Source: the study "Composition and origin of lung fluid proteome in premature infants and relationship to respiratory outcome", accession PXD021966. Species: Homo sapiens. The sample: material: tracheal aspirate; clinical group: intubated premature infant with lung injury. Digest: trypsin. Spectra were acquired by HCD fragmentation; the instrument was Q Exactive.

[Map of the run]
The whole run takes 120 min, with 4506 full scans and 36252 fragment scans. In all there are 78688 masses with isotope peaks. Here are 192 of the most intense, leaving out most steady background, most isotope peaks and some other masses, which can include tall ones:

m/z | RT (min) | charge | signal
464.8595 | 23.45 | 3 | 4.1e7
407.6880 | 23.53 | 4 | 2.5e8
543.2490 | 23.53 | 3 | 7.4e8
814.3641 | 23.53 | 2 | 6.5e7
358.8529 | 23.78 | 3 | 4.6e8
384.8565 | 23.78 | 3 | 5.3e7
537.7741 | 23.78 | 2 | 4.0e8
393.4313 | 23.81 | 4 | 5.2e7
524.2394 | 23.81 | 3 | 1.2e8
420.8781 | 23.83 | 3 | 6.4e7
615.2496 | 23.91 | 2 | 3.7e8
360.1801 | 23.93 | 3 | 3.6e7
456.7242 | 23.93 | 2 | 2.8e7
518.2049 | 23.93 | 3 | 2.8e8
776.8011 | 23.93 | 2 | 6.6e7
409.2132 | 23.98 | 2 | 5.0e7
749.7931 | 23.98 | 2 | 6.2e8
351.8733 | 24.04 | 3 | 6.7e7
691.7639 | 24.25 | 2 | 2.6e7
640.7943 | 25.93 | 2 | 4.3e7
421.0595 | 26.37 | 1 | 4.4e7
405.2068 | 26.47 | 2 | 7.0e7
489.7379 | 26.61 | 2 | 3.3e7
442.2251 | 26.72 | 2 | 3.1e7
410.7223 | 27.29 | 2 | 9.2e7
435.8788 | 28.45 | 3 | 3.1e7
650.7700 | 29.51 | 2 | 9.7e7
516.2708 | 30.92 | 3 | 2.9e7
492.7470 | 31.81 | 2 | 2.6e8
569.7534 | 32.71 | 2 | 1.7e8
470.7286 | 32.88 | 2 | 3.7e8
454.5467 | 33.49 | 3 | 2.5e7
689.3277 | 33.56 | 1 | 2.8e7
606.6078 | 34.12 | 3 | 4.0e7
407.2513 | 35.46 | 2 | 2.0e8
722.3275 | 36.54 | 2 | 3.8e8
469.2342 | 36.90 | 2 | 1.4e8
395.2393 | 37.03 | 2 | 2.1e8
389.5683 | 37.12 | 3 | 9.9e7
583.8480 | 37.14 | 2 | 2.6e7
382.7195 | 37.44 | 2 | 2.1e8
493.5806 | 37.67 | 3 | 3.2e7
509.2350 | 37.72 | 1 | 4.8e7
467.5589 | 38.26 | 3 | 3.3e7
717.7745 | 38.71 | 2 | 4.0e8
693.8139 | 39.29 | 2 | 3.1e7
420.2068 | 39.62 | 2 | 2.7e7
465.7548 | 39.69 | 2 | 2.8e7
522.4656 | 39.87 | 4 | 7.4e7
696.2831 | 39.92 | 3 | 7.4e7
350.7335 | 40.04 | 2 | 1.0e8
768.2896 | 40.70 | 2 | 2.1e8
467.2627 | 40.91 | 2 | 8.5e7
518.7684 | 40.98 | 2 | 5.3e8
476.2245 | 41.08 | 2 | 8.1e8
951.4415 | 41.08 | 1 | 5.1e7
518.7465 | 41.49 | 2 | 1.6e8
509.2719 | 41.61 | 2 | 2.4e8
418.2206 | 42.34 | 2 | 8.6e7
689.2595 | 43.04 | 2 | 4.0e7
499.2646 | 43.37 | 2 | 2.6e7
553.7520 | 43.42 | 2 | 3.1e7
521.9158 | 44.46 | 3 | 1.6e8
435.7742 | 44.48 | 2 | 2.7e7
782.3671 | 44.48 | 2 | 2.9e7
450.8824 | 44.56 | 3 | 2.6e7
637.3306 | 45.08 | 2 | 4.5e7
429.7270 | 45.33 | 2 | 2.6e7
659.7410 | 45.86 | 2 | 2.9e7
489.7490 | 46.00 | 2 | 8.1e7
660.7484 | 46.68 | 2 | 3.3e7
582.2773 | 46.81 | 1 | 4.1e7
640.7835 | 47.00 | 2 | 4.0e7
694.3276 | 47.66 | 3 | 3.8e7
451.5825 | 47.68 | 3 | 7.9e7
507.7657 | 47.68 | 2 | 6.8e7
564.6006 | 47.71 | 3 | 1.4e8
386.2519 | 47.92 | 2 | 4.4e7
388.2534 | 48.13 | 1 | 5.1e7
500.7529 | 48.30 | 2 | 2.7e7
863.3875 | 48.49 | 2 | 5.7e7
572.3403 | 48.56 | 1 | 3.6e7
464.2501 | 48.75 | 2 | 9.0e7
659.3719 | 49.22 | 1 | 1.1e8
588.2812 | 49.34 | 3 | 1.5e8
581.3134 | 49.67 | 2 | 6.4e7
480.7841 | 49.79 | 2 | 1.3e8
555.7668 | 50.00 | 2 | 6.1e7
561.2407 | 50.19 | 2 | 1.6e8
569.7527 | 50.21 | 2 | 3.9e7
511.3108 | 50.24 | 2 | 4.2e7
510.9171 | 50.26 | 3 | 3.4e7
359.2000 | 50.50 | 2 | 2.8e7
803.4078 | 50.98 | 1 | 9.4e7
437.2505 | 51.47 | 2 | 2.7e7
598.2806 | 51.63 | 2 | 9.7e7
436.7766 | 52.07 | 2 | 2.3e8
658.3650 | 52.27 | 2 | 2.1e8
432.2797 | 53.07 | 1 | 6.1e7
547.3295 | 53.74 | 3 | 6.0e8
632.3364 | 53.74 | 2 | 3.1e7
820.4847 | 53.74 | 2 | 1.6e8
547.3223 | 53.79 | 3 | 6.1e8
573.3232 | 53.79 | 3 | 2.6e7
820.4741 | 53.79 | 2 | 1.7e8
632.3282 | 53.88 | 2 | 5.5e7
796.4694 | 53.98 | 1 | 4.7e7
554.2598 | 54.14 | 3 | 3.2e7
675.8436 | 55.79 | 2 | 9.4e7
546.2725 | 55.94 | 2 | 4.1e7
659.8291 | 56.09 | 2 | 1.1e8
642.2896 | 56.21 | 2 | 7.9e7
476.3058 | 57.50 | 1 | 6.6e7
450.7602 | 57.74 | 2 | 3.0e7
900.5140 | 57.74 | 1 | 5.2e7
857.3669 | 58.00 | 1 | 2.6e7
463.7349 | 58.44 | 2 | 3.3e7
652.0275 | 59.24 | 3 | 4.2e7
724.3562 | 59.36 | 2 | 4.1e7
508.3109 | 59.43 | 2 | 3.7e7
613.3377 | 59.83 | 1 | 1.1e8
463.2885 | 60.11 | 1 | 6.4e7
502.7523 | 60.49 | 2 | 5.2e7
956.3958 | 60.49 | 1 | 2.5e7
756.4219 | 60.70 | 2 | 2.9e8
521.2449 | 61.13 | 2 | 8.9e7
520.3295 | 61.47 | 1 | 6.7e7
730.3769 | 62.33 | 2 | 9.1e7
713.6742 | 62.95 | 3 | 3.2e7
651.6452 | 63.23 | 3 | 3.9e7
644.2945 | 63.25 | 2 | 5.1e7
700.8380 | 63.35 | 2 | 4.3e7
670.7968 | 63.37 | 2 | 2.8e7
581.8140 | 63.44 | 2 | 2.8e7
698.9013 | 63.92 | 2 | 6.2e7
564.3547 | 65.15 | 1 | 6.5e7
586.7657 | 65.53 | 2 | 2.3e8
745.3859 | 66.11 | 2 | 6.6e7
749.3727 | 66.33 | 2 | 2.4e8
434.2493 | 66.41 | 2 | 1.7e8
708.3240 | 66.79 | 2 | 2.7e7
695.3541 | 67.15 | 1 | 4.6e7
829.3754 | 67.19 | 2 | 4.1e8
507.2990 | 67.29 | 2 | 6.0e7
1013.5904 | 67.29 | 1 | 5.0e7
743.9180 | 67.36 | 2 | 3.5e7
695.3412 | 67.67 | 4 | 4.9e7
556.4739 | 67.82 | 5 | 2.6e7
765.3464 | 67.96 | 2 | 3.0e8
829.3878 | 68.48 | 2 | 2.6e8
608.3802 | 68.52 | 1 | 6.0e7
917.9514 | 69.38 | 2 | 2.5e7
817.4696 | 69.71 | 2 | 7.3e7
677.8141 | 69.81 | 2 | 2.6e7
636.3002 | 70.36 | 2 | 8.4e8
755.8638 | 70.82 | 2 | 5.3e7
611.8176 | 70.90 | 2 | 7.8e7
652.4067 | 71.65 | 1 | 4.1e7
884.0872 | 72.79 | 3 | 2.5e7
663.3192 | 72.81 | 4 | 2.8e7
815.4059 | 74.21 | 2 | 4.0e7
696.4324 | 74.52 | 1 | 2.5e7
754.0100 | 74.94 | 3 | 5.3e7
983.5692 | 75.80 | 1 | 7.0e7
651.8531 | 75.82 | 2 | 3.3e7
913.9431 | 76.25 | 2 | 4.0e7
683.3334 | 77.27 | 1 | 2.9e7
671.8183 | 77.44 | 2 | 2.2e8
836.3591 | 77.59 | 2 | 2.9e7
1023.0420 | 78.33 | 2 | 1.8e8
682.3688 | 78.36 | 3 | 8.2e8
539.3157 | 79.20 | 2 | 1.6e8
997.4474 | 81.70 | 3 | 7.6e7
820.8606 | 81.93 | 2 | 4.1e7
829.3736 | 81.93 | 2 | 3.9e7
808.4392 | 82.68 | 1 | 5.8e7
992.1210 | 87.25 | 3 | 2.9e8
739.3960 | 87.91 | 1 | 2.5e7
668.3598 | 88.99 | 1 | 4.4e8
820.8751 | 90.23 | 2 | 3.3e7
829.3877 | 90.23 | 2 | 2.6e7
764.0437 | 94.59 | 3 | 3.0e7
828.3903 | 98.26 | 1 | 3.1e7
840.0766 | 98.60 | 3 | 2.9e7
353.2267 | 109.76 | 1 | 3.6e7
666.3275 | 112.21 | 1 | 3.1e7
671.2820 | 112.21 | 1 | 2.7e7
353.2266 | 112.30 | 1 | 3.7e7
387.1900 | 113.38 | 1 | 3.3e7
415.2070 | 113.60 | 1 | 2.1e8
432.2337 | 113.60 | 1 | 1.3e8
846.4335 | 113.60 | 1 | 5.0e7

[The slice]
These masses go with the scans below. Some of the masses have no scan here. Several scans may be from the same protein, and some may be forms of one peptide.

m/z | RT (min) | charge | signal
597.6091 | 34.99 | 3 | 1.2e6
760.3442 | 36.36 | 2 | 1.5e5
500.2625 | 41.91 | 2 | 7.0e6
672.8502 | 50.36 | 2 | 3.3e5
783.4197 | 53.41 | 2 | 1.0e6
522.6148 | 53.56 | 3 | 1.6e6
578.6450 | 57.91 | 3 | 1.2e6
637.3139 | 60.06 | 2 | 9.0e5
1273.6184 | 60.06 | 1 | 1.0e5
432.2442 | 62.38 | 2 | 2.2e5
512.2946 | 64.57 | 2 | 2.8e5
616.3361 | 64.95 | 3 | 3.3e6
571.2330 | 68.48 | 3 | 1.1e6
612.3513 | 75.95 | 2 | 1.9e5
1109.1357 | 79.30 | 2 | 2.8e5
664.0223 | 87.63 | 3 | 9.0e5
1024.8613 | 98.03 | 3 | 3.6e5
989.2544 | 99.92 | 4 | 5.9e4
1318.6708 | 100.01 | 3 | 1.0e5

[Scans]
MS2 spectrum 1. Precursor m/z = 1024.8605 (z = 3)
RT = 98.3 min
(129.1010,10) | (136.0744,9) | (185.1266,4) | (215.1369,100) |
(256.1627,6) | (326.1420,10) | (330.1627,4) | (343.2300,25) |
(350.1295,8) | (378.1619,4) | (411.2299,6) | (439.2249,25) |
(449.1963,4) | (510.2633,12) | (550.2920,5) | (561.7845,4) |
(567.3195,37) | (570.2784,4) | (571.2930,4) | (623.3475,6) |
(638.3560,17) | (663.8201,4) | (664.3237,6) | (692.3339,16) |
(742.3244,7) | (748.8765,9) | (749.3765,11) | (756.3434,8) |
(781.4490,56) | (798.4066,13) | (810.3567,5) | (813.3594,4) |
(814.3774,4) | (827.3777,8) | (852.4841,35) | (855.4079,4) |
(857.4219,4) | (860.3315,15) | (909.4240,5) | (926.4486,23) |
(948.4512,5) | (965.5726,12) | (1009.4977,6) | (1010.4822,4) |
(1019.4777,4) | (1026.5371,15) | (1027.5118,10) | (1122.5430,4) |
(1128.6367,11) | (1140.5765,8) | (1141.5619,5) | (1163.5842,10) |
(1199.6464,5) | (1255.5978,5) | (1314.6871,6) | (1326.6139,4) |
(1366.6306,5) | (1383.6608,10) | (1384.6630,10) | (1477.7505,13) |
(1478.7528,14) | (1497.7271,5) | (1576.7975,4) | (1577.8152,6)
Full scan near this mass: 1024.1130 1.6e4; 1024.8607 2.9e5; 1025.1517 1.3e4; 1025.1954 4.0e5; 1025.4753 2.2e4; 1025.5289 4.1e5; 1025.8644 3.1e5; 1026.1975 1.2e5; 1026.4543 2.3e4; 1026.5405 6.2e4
Assignments: y2 (215.1369), y3 (343.2300), y7 (781.4490), y8 (852.4841), y9 (965.5726), y10 (1128.6367), y12 (1314.6871), y13 (1477.7505), b2 (185.1266), b3 (256.1627), b6 (570.2784), b8 (756.3434), b9 (827.3777), b10 (926.4486), b12 (1140.5765), b13 (1255.5978), b15 (1383.6608), b9-NH3 (810.3567), b10-NH3 (909.4240), b15-NH3 (1366.6306), internal PNN (326.1420), internal TLD (330.1627), internal YDA (350.1295), internal VYD (378.1619), internal PNNL (439.2249), internal VYDA (449.1963), internal PNNLK (567.3195), Y immonium (136.0744), b15 isotope (1384.6630), y13 isotope (1478.7528)
Peptide call: AIAANEADAVTLDAGLVYDAYLAPNNLKPV 0.99

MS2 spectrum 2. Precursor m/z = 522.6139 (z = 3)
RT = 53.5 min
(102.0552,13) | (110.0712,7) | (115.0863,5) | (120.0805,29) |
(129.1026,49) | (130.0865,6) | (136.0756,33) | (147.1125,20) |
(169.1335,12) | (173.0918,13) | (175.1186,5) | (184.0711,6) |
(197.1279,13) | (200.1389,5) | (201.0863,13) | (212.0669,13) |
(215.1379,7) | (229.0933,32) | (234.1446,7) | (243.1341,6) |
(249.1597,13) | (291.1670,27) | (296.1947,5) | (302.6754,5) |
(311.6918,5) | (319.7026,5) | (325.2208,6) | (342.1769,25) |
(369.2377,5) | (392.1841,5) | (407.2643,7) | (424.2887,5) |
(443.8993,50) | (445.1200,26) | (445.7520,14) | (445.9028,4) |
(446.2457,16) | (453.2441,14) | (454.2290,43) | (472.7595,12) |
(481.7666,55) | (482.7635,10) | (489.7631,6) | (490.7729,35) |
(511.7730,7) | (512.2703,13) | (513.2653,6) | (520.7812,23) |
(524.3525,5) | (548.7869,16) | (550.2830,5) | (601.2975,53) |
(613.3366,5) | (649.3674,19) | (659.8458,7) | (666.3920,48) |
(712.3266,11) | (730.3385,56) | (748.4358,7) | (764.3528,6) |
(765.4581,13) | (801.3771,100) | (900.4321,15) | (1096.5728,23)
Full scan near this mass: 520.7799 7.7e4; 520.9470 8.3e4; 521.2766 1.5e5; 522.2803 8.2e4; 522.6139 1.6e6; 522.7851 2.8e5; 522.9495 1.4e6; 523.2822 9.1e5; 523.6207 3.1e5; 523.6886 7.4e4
Assignments: y1 (147.1125), y2 (234.1446), y3 (291.1670), y4 (454.2290), y5 (601.2975), y6 (730.3385), y7 (801.3771), y10 (1096.5728), y10^2+ (548.7869), b2 (229.0933), b3 (342.1769), b6 (666.3920), b7 (765.4581), y1-H2O (129.1026), y1-NH3 (130.0865), y6-H2O (712.3266), y7-H2O^2+ (392.1841), b2-NH3 (212.0669), b4-NH3 (453.2441), b6-NH3 (649.3674), b7-NH3 (748.4358), internal PV-CO (169.1335), internal AE-CO (173.0918), internal PV (197.1279), internal AE (201.0863), internal PVV (296.1947), internal KPV (325.2208), internal KPVV (424.2887), E immonium (102.0552), F immonium (120.0805), Y immonium (136.0756)
Peptide call: NNLKPVVAEFYGSK 0.99

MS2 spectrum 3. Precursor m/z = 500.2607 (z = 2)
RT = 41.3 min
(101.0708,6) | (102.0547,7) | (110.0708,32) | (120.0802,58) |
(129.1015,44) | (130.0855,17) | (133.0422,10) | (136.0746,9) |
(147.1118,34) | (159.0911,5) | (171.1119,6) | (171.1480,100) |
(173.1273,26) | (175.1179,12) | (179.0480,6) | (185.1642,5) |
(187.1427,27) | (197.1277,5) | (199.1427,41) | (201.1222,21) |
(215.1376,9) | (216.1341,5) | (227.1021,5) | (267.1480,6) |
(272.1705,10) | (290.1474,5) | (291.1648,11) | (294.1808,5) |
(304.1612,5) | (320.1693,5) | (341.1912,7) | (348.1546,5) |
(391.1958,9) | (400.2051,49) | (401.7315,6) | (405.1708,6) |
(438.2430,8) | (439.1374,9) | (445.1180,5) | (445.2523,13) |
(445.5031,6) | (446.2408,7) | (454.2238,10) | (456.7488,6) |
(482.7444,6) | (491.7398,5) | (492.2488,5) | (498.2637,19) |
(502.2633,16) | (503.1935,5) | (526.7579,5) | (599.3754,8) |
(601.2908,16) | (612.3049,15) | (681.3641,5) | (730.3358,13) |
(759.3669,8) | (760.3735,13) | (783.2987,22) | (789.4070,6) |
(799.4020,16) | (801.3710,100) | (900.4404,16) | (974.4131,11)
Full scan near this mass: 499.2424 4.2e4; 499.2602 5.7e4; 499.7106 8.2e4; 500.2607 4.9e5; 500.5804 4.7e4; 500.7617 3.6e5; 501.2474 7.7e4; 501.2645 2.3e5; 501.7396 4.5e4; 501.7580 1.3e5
Compared with scan 2, the neutral mass is about 566.31 Da lighter. The peaks in common include that scan's y1, y3, y4, y5, y6 and y7. Moved by the same mass: scan 2's b7 to 199.1427 (b2 here).
Assignments: y1 (147.1118), y3 (291.1648), y4 (454.2238), y5 (601.2908), y6 (730.3358), y7 (801.3710), y8 (900.4404), b2 (199.1427), y1-H2O (129.1015), y1-NH3 (130.0855), y2-H2O (216.1341), a2 (171.1480), prec-NH3^2+ (491.7398), internal VA (171.1119), internal AEF (348.1546), E immonium (102.0547), F immonium (120.0802), Y immonium (136.0746)
Peptide call: VVAEFYGSK 0.99

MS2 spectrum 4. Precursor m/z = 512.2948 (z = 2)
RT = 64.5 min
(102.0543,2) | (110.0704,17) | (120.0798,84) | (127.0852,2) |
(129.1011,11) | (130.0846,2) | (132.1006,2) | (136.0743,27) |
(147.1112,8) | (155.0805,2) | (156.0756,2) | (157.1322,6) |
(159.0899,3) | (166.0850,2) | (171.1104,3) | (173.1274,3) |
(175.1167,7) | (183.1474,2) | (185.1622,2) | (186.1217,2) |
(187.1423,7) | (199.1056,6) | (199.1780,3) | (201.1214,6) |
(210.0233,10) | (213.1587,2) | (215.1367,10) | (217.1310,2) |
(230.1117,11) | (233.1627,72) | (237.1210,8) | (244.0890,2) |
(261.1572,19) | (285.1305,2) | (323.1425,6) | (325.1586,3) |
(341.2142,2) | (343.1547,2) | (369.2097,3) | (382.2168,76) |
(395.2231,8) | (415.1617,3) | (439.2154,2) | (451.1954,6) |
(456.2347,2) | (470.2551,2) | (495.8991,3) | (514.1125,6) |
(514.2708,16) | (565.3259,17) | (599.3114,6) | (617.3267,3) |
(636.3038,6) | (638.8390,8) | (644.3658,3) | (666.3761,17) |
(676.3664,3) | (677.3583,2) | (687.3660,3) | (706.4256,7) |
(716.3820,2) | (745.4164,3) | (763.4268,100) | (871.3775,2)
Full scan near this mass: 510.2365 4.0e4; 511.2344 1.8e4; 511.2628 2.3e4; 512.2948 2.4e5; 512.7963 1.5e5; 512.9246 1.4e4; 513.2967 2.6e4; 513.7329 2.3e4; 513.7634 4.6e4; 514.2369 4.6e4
Assignments: y1 (147.1112), y3 (395.2231), y5 (565.3259), y6 (666.3761), y7 (763.4268), y7^2+ (382.2168), b2 (261.1572), y1-H2O (129.1011), y1-NH3 (130.0846), y7-H2O (745.4164), a2 (233.1627), internal GI (171.1104), internal IT-CO (187.1423), internal PT (199.1056), internal IT (215.1367), internal LPTG (369.2097), internal PTGIT (470.2551), internal PTGITF (617.3267), F immonium (120.0798)
Peptide call: FLPTGITFK 0.99

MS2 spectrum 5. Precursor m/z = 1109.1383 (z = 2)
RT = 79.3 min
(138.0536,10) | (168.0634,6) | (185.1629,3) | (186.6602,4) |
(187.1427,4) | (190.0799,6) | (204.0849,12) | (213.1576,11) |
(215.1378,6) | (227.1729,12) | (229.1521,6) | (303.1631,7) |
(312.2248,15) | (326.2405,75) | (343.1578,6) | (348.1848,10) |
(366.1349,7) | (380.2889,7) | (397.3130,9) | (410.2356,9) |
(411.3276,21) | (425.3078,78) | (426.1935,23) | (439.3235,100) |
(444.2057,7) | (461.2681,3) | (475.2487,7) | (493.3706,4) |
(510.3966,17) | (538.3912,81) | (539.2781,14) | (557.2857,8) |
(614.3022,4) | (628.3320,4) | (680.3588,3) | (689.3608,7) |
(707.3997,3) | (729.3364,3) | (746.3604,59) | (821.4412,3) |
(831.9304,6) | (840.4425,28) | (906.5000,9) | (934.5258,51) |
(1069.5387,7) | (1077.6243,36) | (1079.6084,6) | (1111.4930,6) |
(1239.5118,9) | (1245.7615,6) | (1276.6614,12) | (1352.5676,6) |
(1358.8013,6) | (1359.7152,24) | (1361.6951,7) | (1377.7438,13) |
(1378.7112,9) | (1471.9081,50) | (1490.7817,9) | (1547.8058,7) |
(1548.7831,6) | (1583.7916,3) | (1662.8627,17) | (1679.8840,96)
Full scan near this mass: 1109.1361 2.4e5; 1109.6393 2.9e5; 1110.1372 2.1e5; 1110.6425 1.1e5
Assignments: y2 (190.0799), y3 (303.1631), y5 (475.2487), y8 (746.3604), y17 (1679.8840), y17^2+ (840.4425), b2 (227.1729), b3 (326.2405), b4 (439.3235), b5 (538.3912), b14 (1471.9081), y8-NH3 (729.3364), y17-NH3 (1662.8627), y17-NH3^2+ (831.9304), a4 (411.3276), a5 (510.3966), internal IV-CO (185.1629), internal TI-CO (187.1427), internal IV (213.1576), internal TI (215.1378), internal VLV (312.2248), internal PSSA (343.1578), internal PPSK (410.2356), internal IVLV (425.3078), internal PSSAT (444.2057), internal PSSATI (557.2857)
Peptide call: LIVLVPPSKPTVNIPSSATIGN 0.90

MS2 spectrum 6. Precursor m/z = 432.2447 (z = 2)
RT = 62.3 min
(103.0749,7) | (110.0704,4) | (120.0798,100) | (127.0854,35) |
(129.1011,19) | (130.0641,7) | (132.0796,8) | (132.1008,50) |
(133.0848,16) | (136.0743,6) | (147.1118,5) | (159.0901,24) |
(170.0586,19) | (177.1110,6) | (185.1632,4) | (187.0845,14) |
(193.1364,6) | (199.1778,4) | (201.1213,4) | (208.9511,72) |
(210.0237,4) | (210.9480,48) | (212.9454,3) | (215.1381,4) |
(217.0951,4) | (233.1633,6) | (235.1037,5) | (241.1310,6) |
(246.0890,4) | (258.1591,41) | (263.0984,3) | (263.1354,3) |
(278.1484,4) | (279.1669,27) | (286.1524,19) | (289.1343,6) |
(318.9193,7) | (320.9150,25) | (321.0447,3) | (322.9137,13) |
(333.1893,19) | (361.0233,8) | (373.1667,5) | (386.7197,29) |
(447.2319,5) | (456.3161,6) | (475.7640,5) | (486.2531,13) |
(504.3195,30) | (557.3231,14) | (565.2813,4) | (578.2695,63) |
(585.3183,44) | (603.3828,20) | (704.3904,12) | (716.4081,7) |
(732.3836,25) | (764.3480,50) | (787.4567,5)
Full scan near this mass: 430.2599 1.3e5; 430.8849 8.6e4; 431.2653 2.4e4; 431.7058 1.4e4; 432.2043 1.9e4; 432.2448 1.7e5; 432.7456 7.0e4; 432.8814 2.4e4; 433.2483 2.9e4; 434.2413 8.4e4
Assignments: y1 (132.1008), y2 (279.1669), b3 (373.1667), b4 (486.2531), b5 (585.3183), b6 (732.3836), a5 (557.3231), a6 (704.3904), F immonium (120.0798)
Peptide call: KEDLVFI 0.85

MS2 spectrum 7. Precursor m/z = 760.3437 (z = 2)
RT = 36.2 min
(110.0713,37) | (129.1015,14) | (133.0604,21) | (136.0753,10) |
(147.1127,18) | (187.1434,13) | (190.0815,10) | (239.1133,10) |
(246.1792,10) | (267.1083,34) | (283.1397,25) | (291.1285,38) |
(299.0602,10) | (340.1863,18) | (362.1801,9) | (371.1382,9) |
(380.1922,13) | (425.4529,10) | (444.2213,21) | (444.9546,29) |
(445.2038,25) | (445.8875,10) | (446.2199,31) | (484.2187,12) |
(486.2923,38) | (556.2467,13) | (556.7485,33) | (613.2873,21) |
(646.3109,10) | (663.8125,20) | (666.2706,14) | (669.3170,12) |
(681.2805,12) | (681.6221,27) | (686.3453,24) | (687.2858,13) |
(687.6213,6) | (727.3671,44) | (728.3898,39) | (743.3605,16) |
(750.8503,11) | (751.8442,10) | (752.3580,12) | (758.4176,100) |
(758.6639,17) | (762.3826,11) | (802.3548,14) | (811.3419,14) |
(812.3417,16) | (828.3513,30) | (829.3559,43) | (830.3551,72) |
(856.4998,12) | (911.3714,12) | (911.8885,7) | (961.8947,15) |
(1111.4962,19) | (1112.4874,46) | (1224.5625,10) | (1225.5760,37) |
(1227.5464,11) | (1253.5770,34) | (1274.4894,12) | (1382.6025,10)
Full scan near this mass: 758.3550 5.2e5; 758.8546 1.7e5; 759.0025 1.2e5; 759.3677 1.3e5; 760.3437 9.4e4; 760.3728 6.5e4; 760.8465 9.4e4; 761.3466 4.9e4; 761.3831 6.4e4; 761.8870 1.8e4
Assignments: y1 (147.1127), y2 (246.1792), y10 (1253.5770), y11 (1382.6025), b2 (267.1083), b3 (380.1922), b10 (1274.4894), b11^2+ (687.2858), y1-H2O (129.1015), b3-H2O (362.1801), a2 (239.1133), prec-NH3^2+ (751.8442), H immonium (110.0713), Y immonium (136.0753)
Peptide call: HELQANC(cam)YEEVK 0.90

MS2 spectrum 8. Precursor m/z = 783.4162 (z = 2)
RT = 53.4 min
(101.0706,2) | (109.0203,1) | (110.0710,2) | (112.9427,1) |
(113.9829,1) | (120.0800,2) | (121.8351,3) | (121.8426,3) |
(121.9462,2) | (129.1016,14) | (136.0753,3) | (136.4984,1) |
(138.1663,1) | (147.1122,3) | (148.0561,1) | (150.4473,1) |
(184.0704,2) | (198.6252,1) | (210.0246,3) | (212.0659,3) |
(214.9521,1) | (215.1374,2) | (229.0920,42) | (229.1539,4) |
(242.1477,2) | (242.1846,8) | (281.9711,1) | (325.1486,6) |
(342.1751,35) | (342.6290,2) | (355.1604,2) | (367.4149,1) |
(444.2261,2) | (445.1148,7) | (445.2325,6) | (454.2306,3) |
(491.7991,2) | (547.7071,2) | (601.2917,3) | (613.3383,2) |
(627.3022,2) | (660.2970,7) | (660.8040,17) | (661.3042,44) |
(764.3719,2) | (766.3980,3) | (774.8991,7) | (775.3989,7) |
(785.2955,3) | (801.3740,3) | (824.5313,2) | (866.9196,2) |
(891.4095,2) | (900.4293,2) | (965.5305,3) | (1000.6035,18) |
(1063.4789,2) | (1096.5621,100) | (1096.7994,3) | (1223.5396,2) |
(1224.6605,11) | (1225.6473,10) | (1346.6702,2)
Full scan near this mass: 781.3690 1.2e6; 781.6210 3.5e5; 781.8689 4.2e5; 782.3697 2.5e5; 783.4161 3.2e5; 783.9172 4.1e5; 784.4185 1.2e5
Same neutral mass as scan 2, in a different charge state and at about the same time. Recurring here: scan 2's b2, b3, y1, y4, y5, y7 and y10.
Assignments: y1 (147.1122), y4 (454.2306), y5 (601.2917), y7 (801.3740), y8 (900.4293), y10 (1096.5621), y11 (1224.6605), b2 (229.0920), b3 (342.1751), b9 (965.5305), y1-H2O (129.1016), b2-NH3 (212.0659), b3-NH3 (325.1486), prec-NH3^2+ (774.8991), internal LK (242.1846), F immonium (120.0800), Y immonium (136.0753), prec-NH3^2+ isotope (775.3989)
Peptide call: NNLKPVVAEFYGSK 0.99

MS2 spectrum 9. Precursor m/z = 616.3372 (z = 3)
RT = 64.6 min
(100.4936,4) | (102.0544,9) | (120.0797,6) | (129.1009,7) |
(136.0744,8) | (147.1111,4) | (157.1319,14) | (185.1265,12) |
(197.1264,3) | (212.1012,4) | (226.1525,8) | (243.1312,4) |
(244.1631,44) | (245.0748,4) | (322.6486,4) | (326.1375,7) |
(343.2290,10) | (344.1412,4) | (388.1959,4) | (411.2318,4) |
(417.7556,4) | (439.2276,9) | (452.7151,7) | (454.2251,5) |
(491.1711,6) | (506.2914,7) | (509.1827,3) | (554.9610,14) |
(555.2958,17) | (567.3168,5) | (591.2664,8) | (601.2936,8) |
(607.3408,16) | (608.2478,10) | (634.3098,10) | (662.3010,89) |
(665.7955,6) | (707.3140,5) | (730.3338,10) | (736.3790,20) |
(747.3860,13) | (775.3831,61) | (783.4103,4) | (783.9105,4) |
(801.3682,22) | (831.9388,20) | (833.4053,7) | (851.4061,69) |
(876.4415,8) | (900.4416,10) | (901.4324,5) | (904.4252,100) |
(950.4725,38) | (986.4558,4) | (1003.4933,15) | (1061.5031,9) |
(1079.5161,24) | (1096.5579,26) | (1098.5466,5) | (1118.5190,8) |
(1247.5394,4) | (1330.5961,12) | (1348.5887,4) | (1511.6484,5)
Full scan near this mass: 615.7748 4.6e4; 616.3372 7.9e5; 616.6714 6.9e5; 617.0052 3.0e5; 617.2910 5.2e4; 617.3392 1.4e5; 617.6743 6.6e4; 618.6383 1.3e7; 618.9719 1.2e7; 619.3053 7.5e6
Relative to scan 2, this peptide measures about 281.17 Da heavier. Recurring here: that scan's y1, y4, y5, y6, y7 and y10.
Assignments: y1 (147.1111), y4 (454.2251), y5 (601.2936), y6 (730.3338), y7 (801.3682), y8 (900.4416), y10 (1096.5579), y14^2+ (783.4103), y15^2+ (831.9388), y15^3+ (554.9610), b2 (185.1265), y1-H2O (129.1009), a2 (157.1319), E immonium (102.0544), F immonium (120.0797), Y immonium (136.0744), y15^3+ isotope (555.2958), y14^2+ isotope (783.9105)
Peptide call: LAPNNLKPVVAEFYGSK 0.99

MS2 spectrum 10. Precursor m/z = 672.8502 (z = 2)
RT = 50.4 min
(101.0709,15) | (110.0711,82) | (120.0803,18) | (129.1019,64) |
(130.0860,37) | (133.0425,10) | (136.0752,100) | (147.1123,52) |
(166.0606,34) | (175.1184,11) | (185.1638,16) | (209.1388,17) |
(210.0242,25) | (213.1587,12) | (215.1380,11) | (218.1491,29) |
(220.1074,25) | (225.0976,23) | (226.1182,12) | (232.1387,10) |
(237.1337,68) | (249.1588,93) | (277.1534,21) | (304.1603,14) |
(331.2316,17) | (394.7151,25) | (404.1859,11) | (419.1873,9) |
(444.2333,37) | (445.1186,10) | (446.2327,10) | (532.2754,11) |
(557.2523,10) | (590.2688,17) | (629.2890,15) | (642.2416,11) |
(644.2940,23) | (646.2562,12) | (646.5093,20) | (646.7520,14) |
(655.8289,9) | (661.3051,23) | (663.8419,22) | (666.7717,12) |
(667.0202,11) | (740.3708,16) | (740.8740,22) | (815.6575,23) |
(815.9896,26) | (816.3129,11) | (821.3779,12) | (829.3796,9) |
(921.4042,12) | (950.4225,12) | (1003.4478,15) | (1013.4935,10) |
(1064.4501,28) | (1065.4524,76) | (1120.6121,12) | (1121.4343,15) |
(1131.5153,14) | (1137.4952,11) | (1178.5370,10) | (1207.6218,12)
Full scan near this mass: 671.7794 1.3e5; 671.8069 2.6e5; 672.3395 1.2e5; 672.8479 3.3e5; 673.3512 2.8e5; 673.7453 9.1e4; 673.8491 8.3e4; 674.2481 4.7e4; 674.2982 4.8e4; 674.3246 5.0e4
Assignments: y2 (218.1491), y10 (1120.6121), y11 (1207.6218), b2 (225.0976), b7 (829.3796), b9 (1013.4935), prec-H2O^2+ (663.8419), H immonium (110.0711), F immonium (120.0803)
Peptide call: HSTIFENLANKA 0.55

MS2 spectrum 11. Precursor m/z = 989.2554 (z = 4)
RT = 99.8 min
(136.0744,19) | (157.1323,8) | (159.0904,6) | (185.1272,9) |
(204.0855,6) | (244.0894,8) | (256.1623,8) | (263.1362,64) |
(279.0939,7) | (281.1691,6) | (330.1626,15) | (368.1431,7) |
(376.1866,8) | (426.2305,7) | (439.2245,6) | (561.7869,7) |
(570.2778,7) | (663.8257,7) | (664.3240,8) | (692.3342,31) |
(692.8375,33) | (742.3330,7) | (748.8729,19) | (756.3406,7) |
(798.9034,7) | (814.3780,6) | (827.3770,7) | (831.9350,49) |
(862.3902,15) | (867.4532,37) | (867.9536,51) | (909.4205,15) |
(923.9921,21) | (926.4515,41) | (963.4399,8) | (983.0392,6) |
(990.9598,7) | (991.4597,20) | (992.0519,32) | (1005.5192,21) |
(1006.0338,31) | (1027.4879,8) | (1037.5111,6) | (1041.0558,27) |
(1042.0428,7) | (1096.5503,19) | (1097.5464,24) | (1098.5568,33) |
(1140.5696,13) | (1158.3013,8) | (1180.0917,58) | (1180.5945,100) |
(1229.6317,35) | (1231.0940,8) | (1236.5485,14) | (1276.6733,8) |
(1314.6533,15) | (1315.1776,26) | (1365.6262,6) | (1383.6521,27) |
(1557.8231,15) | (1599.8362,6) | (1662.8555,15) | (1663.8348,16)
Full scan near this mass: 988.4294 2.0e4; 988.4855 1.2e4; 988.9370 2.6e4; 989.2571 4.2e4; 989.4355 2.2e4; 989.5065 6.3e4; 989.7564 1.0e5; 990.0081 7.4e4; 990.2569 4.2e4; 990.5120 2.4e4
Against scan 1, this peptide measures about 881.43 Da heavier. Shared peaks include that scan's b2, b3, b6, b8, b9, b10, b12 and b15. Moved by the same mass: scan 1's y2 to 1096.5503 (y10 here), y7 to 1662.8555 (y15 here).
Assignments: y10 (1096.5503), y15 (1662.8555), y15^2+ (831.9350), y16^2+ (867.4532), y17^2+ (923.9921), y18^2+ (1005.5192), y19^2+ (1041.0558), y20^2+ (1098.5568), y21^2+ (1180.0917), y22^2+ (1229.6317), y24^2+ (1314.6533), y30^2+ (1599.8362), b2 (185.1272), b3 (256.1623), b6 (570.2778), b8 (756.3406), b9 (827.3770), b10 (926.4515), b11 (1027.4879), b12 (1140.5696), b15 (1383.6521), b10-NH3 (909.4205), b15-H2O (1365.6262), a2 (157.1323), internal NE (244.0894), internal VY (263.1362), internal YD (279.0939), internal TLD (330.1626), internal PNNL (439.2245), Y immonium (136.0744), y16^2+ isotope (867.9536), y10 isotope (1097.5464), y21^2+ isotope (1180.5945)
Peptide call: AIAANEADAVTLDAGLVYDAYLAPNNLKPVVAEFYGSK 0.90

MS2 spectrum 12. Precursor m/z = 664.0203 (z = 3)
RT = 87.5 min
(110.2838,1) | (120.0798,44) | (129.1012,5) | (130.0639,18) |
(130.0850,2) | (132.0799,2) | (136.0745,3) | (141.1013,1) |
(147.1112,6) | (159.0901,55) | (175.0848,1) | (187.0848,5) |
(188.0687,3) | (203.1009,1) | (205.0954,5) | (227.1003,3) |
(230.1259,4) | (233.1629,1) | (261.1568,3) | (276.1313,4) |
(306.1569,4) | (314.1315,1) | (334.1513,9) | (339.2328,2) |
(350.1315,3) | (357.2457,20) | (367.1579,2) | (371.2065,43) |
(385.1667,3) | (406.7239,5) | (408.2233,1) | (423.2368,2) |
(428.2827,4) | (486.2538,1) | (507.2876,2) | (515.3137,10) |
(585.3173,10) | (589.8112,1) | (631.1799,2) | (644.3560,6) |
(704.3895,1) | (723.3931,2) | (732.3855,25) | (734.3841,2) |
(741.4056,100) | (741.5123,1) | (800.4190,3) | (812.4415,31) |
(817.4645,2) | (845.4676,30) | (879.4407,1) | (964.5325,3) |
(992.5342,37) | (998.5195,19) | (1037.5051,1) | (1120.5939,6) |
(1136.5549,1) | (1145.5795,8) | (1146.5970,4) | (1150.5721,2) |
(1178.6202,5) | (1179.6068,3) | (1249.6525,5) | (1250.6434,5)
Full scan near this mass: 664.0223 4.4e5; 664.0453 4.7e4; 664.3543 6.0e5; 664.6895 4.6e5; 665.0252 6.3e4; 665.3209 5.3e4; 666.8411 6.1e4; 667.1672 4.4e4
Relative to scan 6, this peptide measures about 1126.56 Da heavier. Shared peaks include scan 6's b4, b5 and b6.
Assignments: y1 (147.1112), y3 (357.2457), y4 (428.2827), y5 (515.3137), y6 (644.3560), y7 (741.4056), y7^2+ (371.2065), y8 (812.4415), y8^2+ (406.7239), y9 (998.5195), y10 (1145.5795), b3^2+ (187.0848), b4 (486.2538), b5 (585.3173), b6 (732.3855), b7 (845.4676), b7^2+ (423.2368), b8 (992.5342), b9 (1178.6202), b9^2+ (589.8112), b10 (1249.6525), y1-H2O (129.1012), y1-NH3 (130.0850), y3-H2O (339.2328), y7-H2O (723.3931), a6 (704.3895), internal PE (227.1003), internal FI-CO (233.1629), internal FI (261.1568), internal FW-CO (306.1569), internal PES (314.1315), internal FW (334.1513), internal APES (385.1667), internal FIF (408.2233), internal VFIF (507.2876), F immonium (120.0798), W immonium (159.0901)
Peptide call: KEDLVFIFWAPESAPLK 0.99

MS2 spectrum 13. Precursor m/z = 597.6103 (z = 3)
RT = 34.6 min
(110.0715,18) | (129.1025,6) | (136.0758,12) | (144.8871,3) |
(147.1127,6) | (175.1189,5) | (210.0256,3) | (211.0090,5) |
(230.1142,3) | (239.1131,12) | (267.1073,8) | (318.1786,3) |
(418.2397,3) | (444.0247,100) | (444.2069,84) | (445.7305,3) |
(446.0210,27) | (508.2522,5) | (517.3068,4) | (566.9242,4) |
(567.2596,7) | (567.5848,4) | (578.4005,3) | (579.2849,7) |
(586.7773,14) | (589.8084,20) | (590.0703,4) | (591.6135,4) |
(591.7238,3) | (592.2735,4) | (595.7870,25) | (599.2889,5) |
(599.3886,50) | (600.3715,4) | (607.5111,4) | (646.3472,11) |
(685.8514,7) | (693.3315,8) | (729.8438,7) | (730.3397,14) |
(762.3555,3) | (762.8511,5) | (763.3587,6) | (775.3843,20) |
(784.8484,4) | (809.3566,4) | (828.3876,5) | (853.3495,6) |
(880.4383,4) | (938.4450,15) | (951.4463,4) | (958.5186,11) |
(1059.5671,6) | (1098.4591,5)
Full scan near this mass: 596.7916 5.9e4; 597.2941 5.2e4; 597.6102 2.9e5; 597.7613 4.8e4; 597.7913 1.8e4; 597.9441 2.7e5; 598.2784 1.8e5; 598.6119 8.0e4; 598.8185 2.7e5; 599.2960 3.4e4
Relative to scan 7, the neutral mass is about 271.14 Da heavier. Shared peaks include that scan's b2. Moved by the same mass: that scan's y1 to 418.2397 (y3 here), y2 to 517.3068 (y4 here).
Assignments: y1 (175.1189), y3 (418.2397), y4 (517.3068), y5 (646.3472), y6 (775.3843), y7 (938.4450), y12^2+ (762.8511), b2 (267.1073), b4 (508.2522), b5 (579.2849), b6 (693.3315), b7 (853.3495), a2 (239.1131), prec-H2O^3+ (591.6135), H immonium (110.0715), Y immonium (136.0758), y12^2+ isotope (763.3587)
Peptide call: HELQANC(cam)YEEVKDR 0.99

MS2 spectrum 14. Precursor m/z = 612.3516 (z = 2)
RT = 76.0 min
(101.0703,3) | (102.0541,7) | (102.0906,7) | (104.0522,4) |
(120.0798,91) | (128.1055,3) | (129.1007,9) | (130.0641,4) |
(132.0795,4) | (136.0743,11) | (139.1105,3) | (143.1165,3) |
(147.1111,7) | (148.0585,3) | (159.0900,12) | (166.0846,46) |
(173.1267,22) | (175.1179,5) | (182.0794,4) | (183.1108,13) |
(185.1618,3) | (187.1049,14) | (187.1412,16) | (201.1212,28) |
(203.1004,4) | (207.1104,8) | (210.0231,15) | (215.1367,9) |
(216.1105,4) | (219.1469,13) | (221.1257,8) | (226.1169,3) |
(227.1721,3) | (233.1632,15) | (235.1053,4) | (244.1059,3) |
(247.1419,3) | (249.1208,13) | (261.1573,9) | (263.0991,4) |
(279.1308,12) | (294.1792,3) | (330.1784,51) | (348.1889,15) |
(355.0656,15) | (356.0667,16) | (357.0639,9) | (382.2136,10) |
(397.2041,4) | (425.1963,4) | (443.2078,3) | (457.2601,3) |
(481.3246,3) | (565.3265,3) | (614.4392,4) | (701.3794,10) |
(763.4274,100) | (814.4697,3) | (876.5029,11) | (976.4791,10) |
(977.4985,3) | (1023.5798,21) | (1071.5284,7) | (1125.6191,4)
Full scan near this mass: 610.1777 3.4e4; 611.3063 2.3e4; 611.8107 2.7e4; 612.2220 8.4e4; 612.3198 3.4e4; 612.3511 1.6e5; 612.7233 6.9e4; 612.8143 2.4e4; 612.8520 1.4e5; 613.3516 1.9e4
Relative to scan 4, this peptide measures about 200.11 Da heavier. Shared peaks include that scan's y1, y5, y7 and y7^2+.
Assignments: y1 (147.1111), y2 (294.1792), y5 (565.3265), y7 (763.4274), y7^2+ (382.2136), y8 (876.5029), y9 (1023.5798), b2 (201.1212), b3 (348.1889), y1-H2O (129.1007), b2-H2O (183.1108), b3-H2O (330.1784), a2 (173.1267), internal IT-CO (187.1412), internal IT (215.1367), internal TF-CO (221.1257), internal FL-CO (233.1632), internal TF (249.1208), internal FL (261.1573), F immonium (120.0798)
Peptide call: VTFLPTGITFK 0.99

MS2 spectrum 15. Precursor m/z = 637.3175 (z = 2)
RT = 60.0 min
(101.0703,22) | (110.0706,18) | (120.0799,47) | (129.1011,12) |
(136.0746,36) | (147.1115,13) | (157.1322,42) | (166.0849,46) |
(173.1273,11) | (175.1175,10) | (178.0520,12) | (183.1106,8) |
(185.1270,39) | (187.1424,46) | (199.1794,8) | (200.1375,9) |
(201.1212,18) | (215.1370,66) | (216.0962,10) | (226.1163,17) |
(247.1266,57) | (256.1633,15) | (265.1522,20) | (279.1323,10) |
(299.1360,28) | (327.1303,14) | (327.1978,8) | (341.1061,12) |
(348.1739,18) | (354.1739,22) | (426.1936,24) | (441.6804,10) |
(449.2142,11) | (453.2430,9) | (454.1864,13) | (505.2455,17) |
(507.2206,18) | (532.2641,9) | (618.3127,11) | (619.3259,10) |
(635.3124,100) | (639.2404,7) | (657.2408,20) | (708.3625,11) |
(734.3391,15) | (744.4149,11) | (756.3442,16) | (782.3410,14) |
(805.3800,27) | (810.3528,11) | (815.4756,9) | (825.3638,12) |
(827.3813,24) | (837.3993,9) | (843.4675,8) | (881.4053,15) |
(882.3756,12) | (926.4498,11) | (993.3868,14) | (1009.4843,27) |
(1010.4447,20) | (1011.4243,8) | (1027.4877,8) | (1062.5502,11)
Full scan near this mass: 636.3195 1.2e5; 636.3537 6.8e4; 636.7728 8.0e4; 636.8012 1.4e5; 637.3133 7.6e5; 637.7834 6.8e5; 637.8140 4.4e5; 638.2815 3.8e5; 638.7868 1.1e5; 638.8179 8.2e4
Relative to scan 1, this peptide measures about 1798.94 Da lighter. The peaks in common include that scan's b2, b3, b8, b9 and b10.
Assignments: y2 (247.1266), y3 (348.1739), b2 (185.1270), b3 (256.1633), b4 (327.1978), b8 (756.3442), b9 (827.3813), b10 (926.4498), b11 (1027.4877), b9-NH3 (810.3528), b11-H2O (1009.4843), a2 (157.1322)
Peptide call: AIAANEADAVTLD 0.99

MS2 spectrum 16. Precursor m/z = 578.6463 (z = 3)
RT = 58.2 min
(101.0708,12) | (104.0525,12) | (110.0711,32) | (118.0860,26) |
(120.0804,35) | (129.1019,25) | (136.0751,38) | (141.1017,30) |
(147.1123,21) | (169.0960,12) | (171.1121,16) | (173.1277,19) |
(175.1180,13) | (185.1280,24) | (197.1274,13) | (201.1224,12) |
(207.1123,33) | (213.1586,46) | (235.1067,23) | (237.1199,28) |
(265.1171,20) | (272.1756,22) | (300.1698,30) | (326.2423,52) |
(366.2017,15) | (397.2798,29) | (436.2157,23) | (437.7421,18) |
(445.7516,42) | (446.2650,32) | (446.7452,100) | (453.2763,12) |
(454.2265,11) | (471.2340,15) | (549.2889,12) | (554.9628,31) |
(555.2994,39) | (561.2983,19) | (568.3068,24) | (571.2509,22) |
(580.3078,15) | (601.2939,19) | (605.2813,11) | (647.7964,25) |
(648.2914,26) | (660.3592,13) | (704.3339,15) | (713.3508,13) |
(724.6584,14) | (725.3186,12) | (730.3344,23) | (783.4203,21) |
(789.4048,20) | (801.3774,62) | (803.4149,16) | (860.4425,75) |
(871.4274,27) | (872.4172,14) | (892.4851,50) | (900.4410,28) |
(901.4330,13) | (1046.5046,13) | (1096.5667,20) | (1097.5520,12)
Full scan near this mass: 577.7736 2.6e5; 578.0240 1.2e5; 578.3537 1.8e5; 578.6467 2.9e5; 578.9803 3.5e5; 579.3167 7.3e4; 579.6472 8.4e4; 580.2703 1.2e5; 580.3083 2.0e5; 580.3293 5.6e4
Compared with scan 9, this peptide measures about 113.07 Da lighter. Shared peaks include scan 9's y4, y5, y6, y7, y8, y10, y14^2+ and y15^3+.
Assignments: y1 (147.1123), y4 (454.2265), y5 (601.2939), y6 (730.3344), y7 (801.3774), y8 (900.4410), y10 (1096.5667), y14^2+ (783.4203), y15^3+ (554.9628), b2 (169.0960), y1-H2O (129.1019), y4-H2O (436.2157), y12-H2O^2+ (660.3592), a2 (141.1017), internal NLKP (453.2763), F immonium (120.0804), Y immonium (136.0751), y15^3+ isotope (555.2994)
Peptide call: APNNLKPVVAEFYGSK 0.99

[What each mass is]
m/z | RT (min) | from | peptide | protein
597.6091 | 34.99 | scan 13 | HELQANC(cam)YEEVKDR | CFL1
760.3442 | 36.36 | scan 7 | HELQANC(cam)YEEVK | CFL1
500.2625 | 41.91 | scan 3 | VVAEFYGSK | TF
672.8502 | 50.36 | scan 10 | HSTIFENLANKA (uncertain) | TF, if the peptide is right
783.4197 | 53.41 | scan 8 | NNLKPVVAEFYGSK | TF
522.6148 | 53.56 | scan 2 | NNLKPVVAEFYGSK | TF
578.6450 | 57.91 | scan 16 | APNNLKPVVAEFYGSK | TF
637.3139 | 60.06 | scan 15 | AIAANEADAVTLD | TF
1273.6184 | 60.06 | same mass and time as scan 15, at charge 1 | AIAANEADAVTLD | TF
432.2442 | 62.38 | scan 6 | KEDLVFI | CFL1 (or a close relative)
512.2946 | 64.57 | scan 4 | FLPTGITFK | F11R
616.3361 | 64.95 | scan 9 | LAPNNLKPVVAEFYGSK | TF
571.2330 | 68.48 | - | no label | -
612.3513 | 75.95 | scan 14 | VTFLPTGITFK | F11R
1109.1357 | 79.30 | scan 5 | LIVLVPPSKPTVNIPSSATIGN | F11R
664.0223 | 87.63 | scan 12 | KEDLVFIFWAPESAPLK | CFL1 (or a close relative)
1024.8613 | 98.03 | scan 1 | AIAANEADAVTLDAGLVYDAYLAPNNLKPV | TF
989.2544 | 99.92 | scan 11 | AIAANEADAVTLDAGLVYDAYLAPNNLKPVVAEFYGSK | TF
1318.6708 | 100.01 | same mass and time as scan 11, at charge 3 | AIAANEADAVTLDAGLVYDAYLAPNNLKPVVAEFYGSK | TF

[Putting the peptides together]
- Scans 1, 2, 3, 8, 9, 11, 15 and 16: 7 peptides of Serotransferrin (TF, P02787). These scans cover residues 70-107 of its 698 residues. Scan 10 may belong here too.
- Scans 4, 5 and 14: 3 peptides of Junctional adhesion molecule A (F11R, Q9Y624). These scans cover residues 87-97 and 126-147 of its 299 residues.
- Scans 6, 7, 12 and 13: 4 peptides of Cofilin-1 (CFL1, P23528). These scans cover residues 96-112 and 133-146 of its 166 residues. 2 of the peptides could also come from a close relative.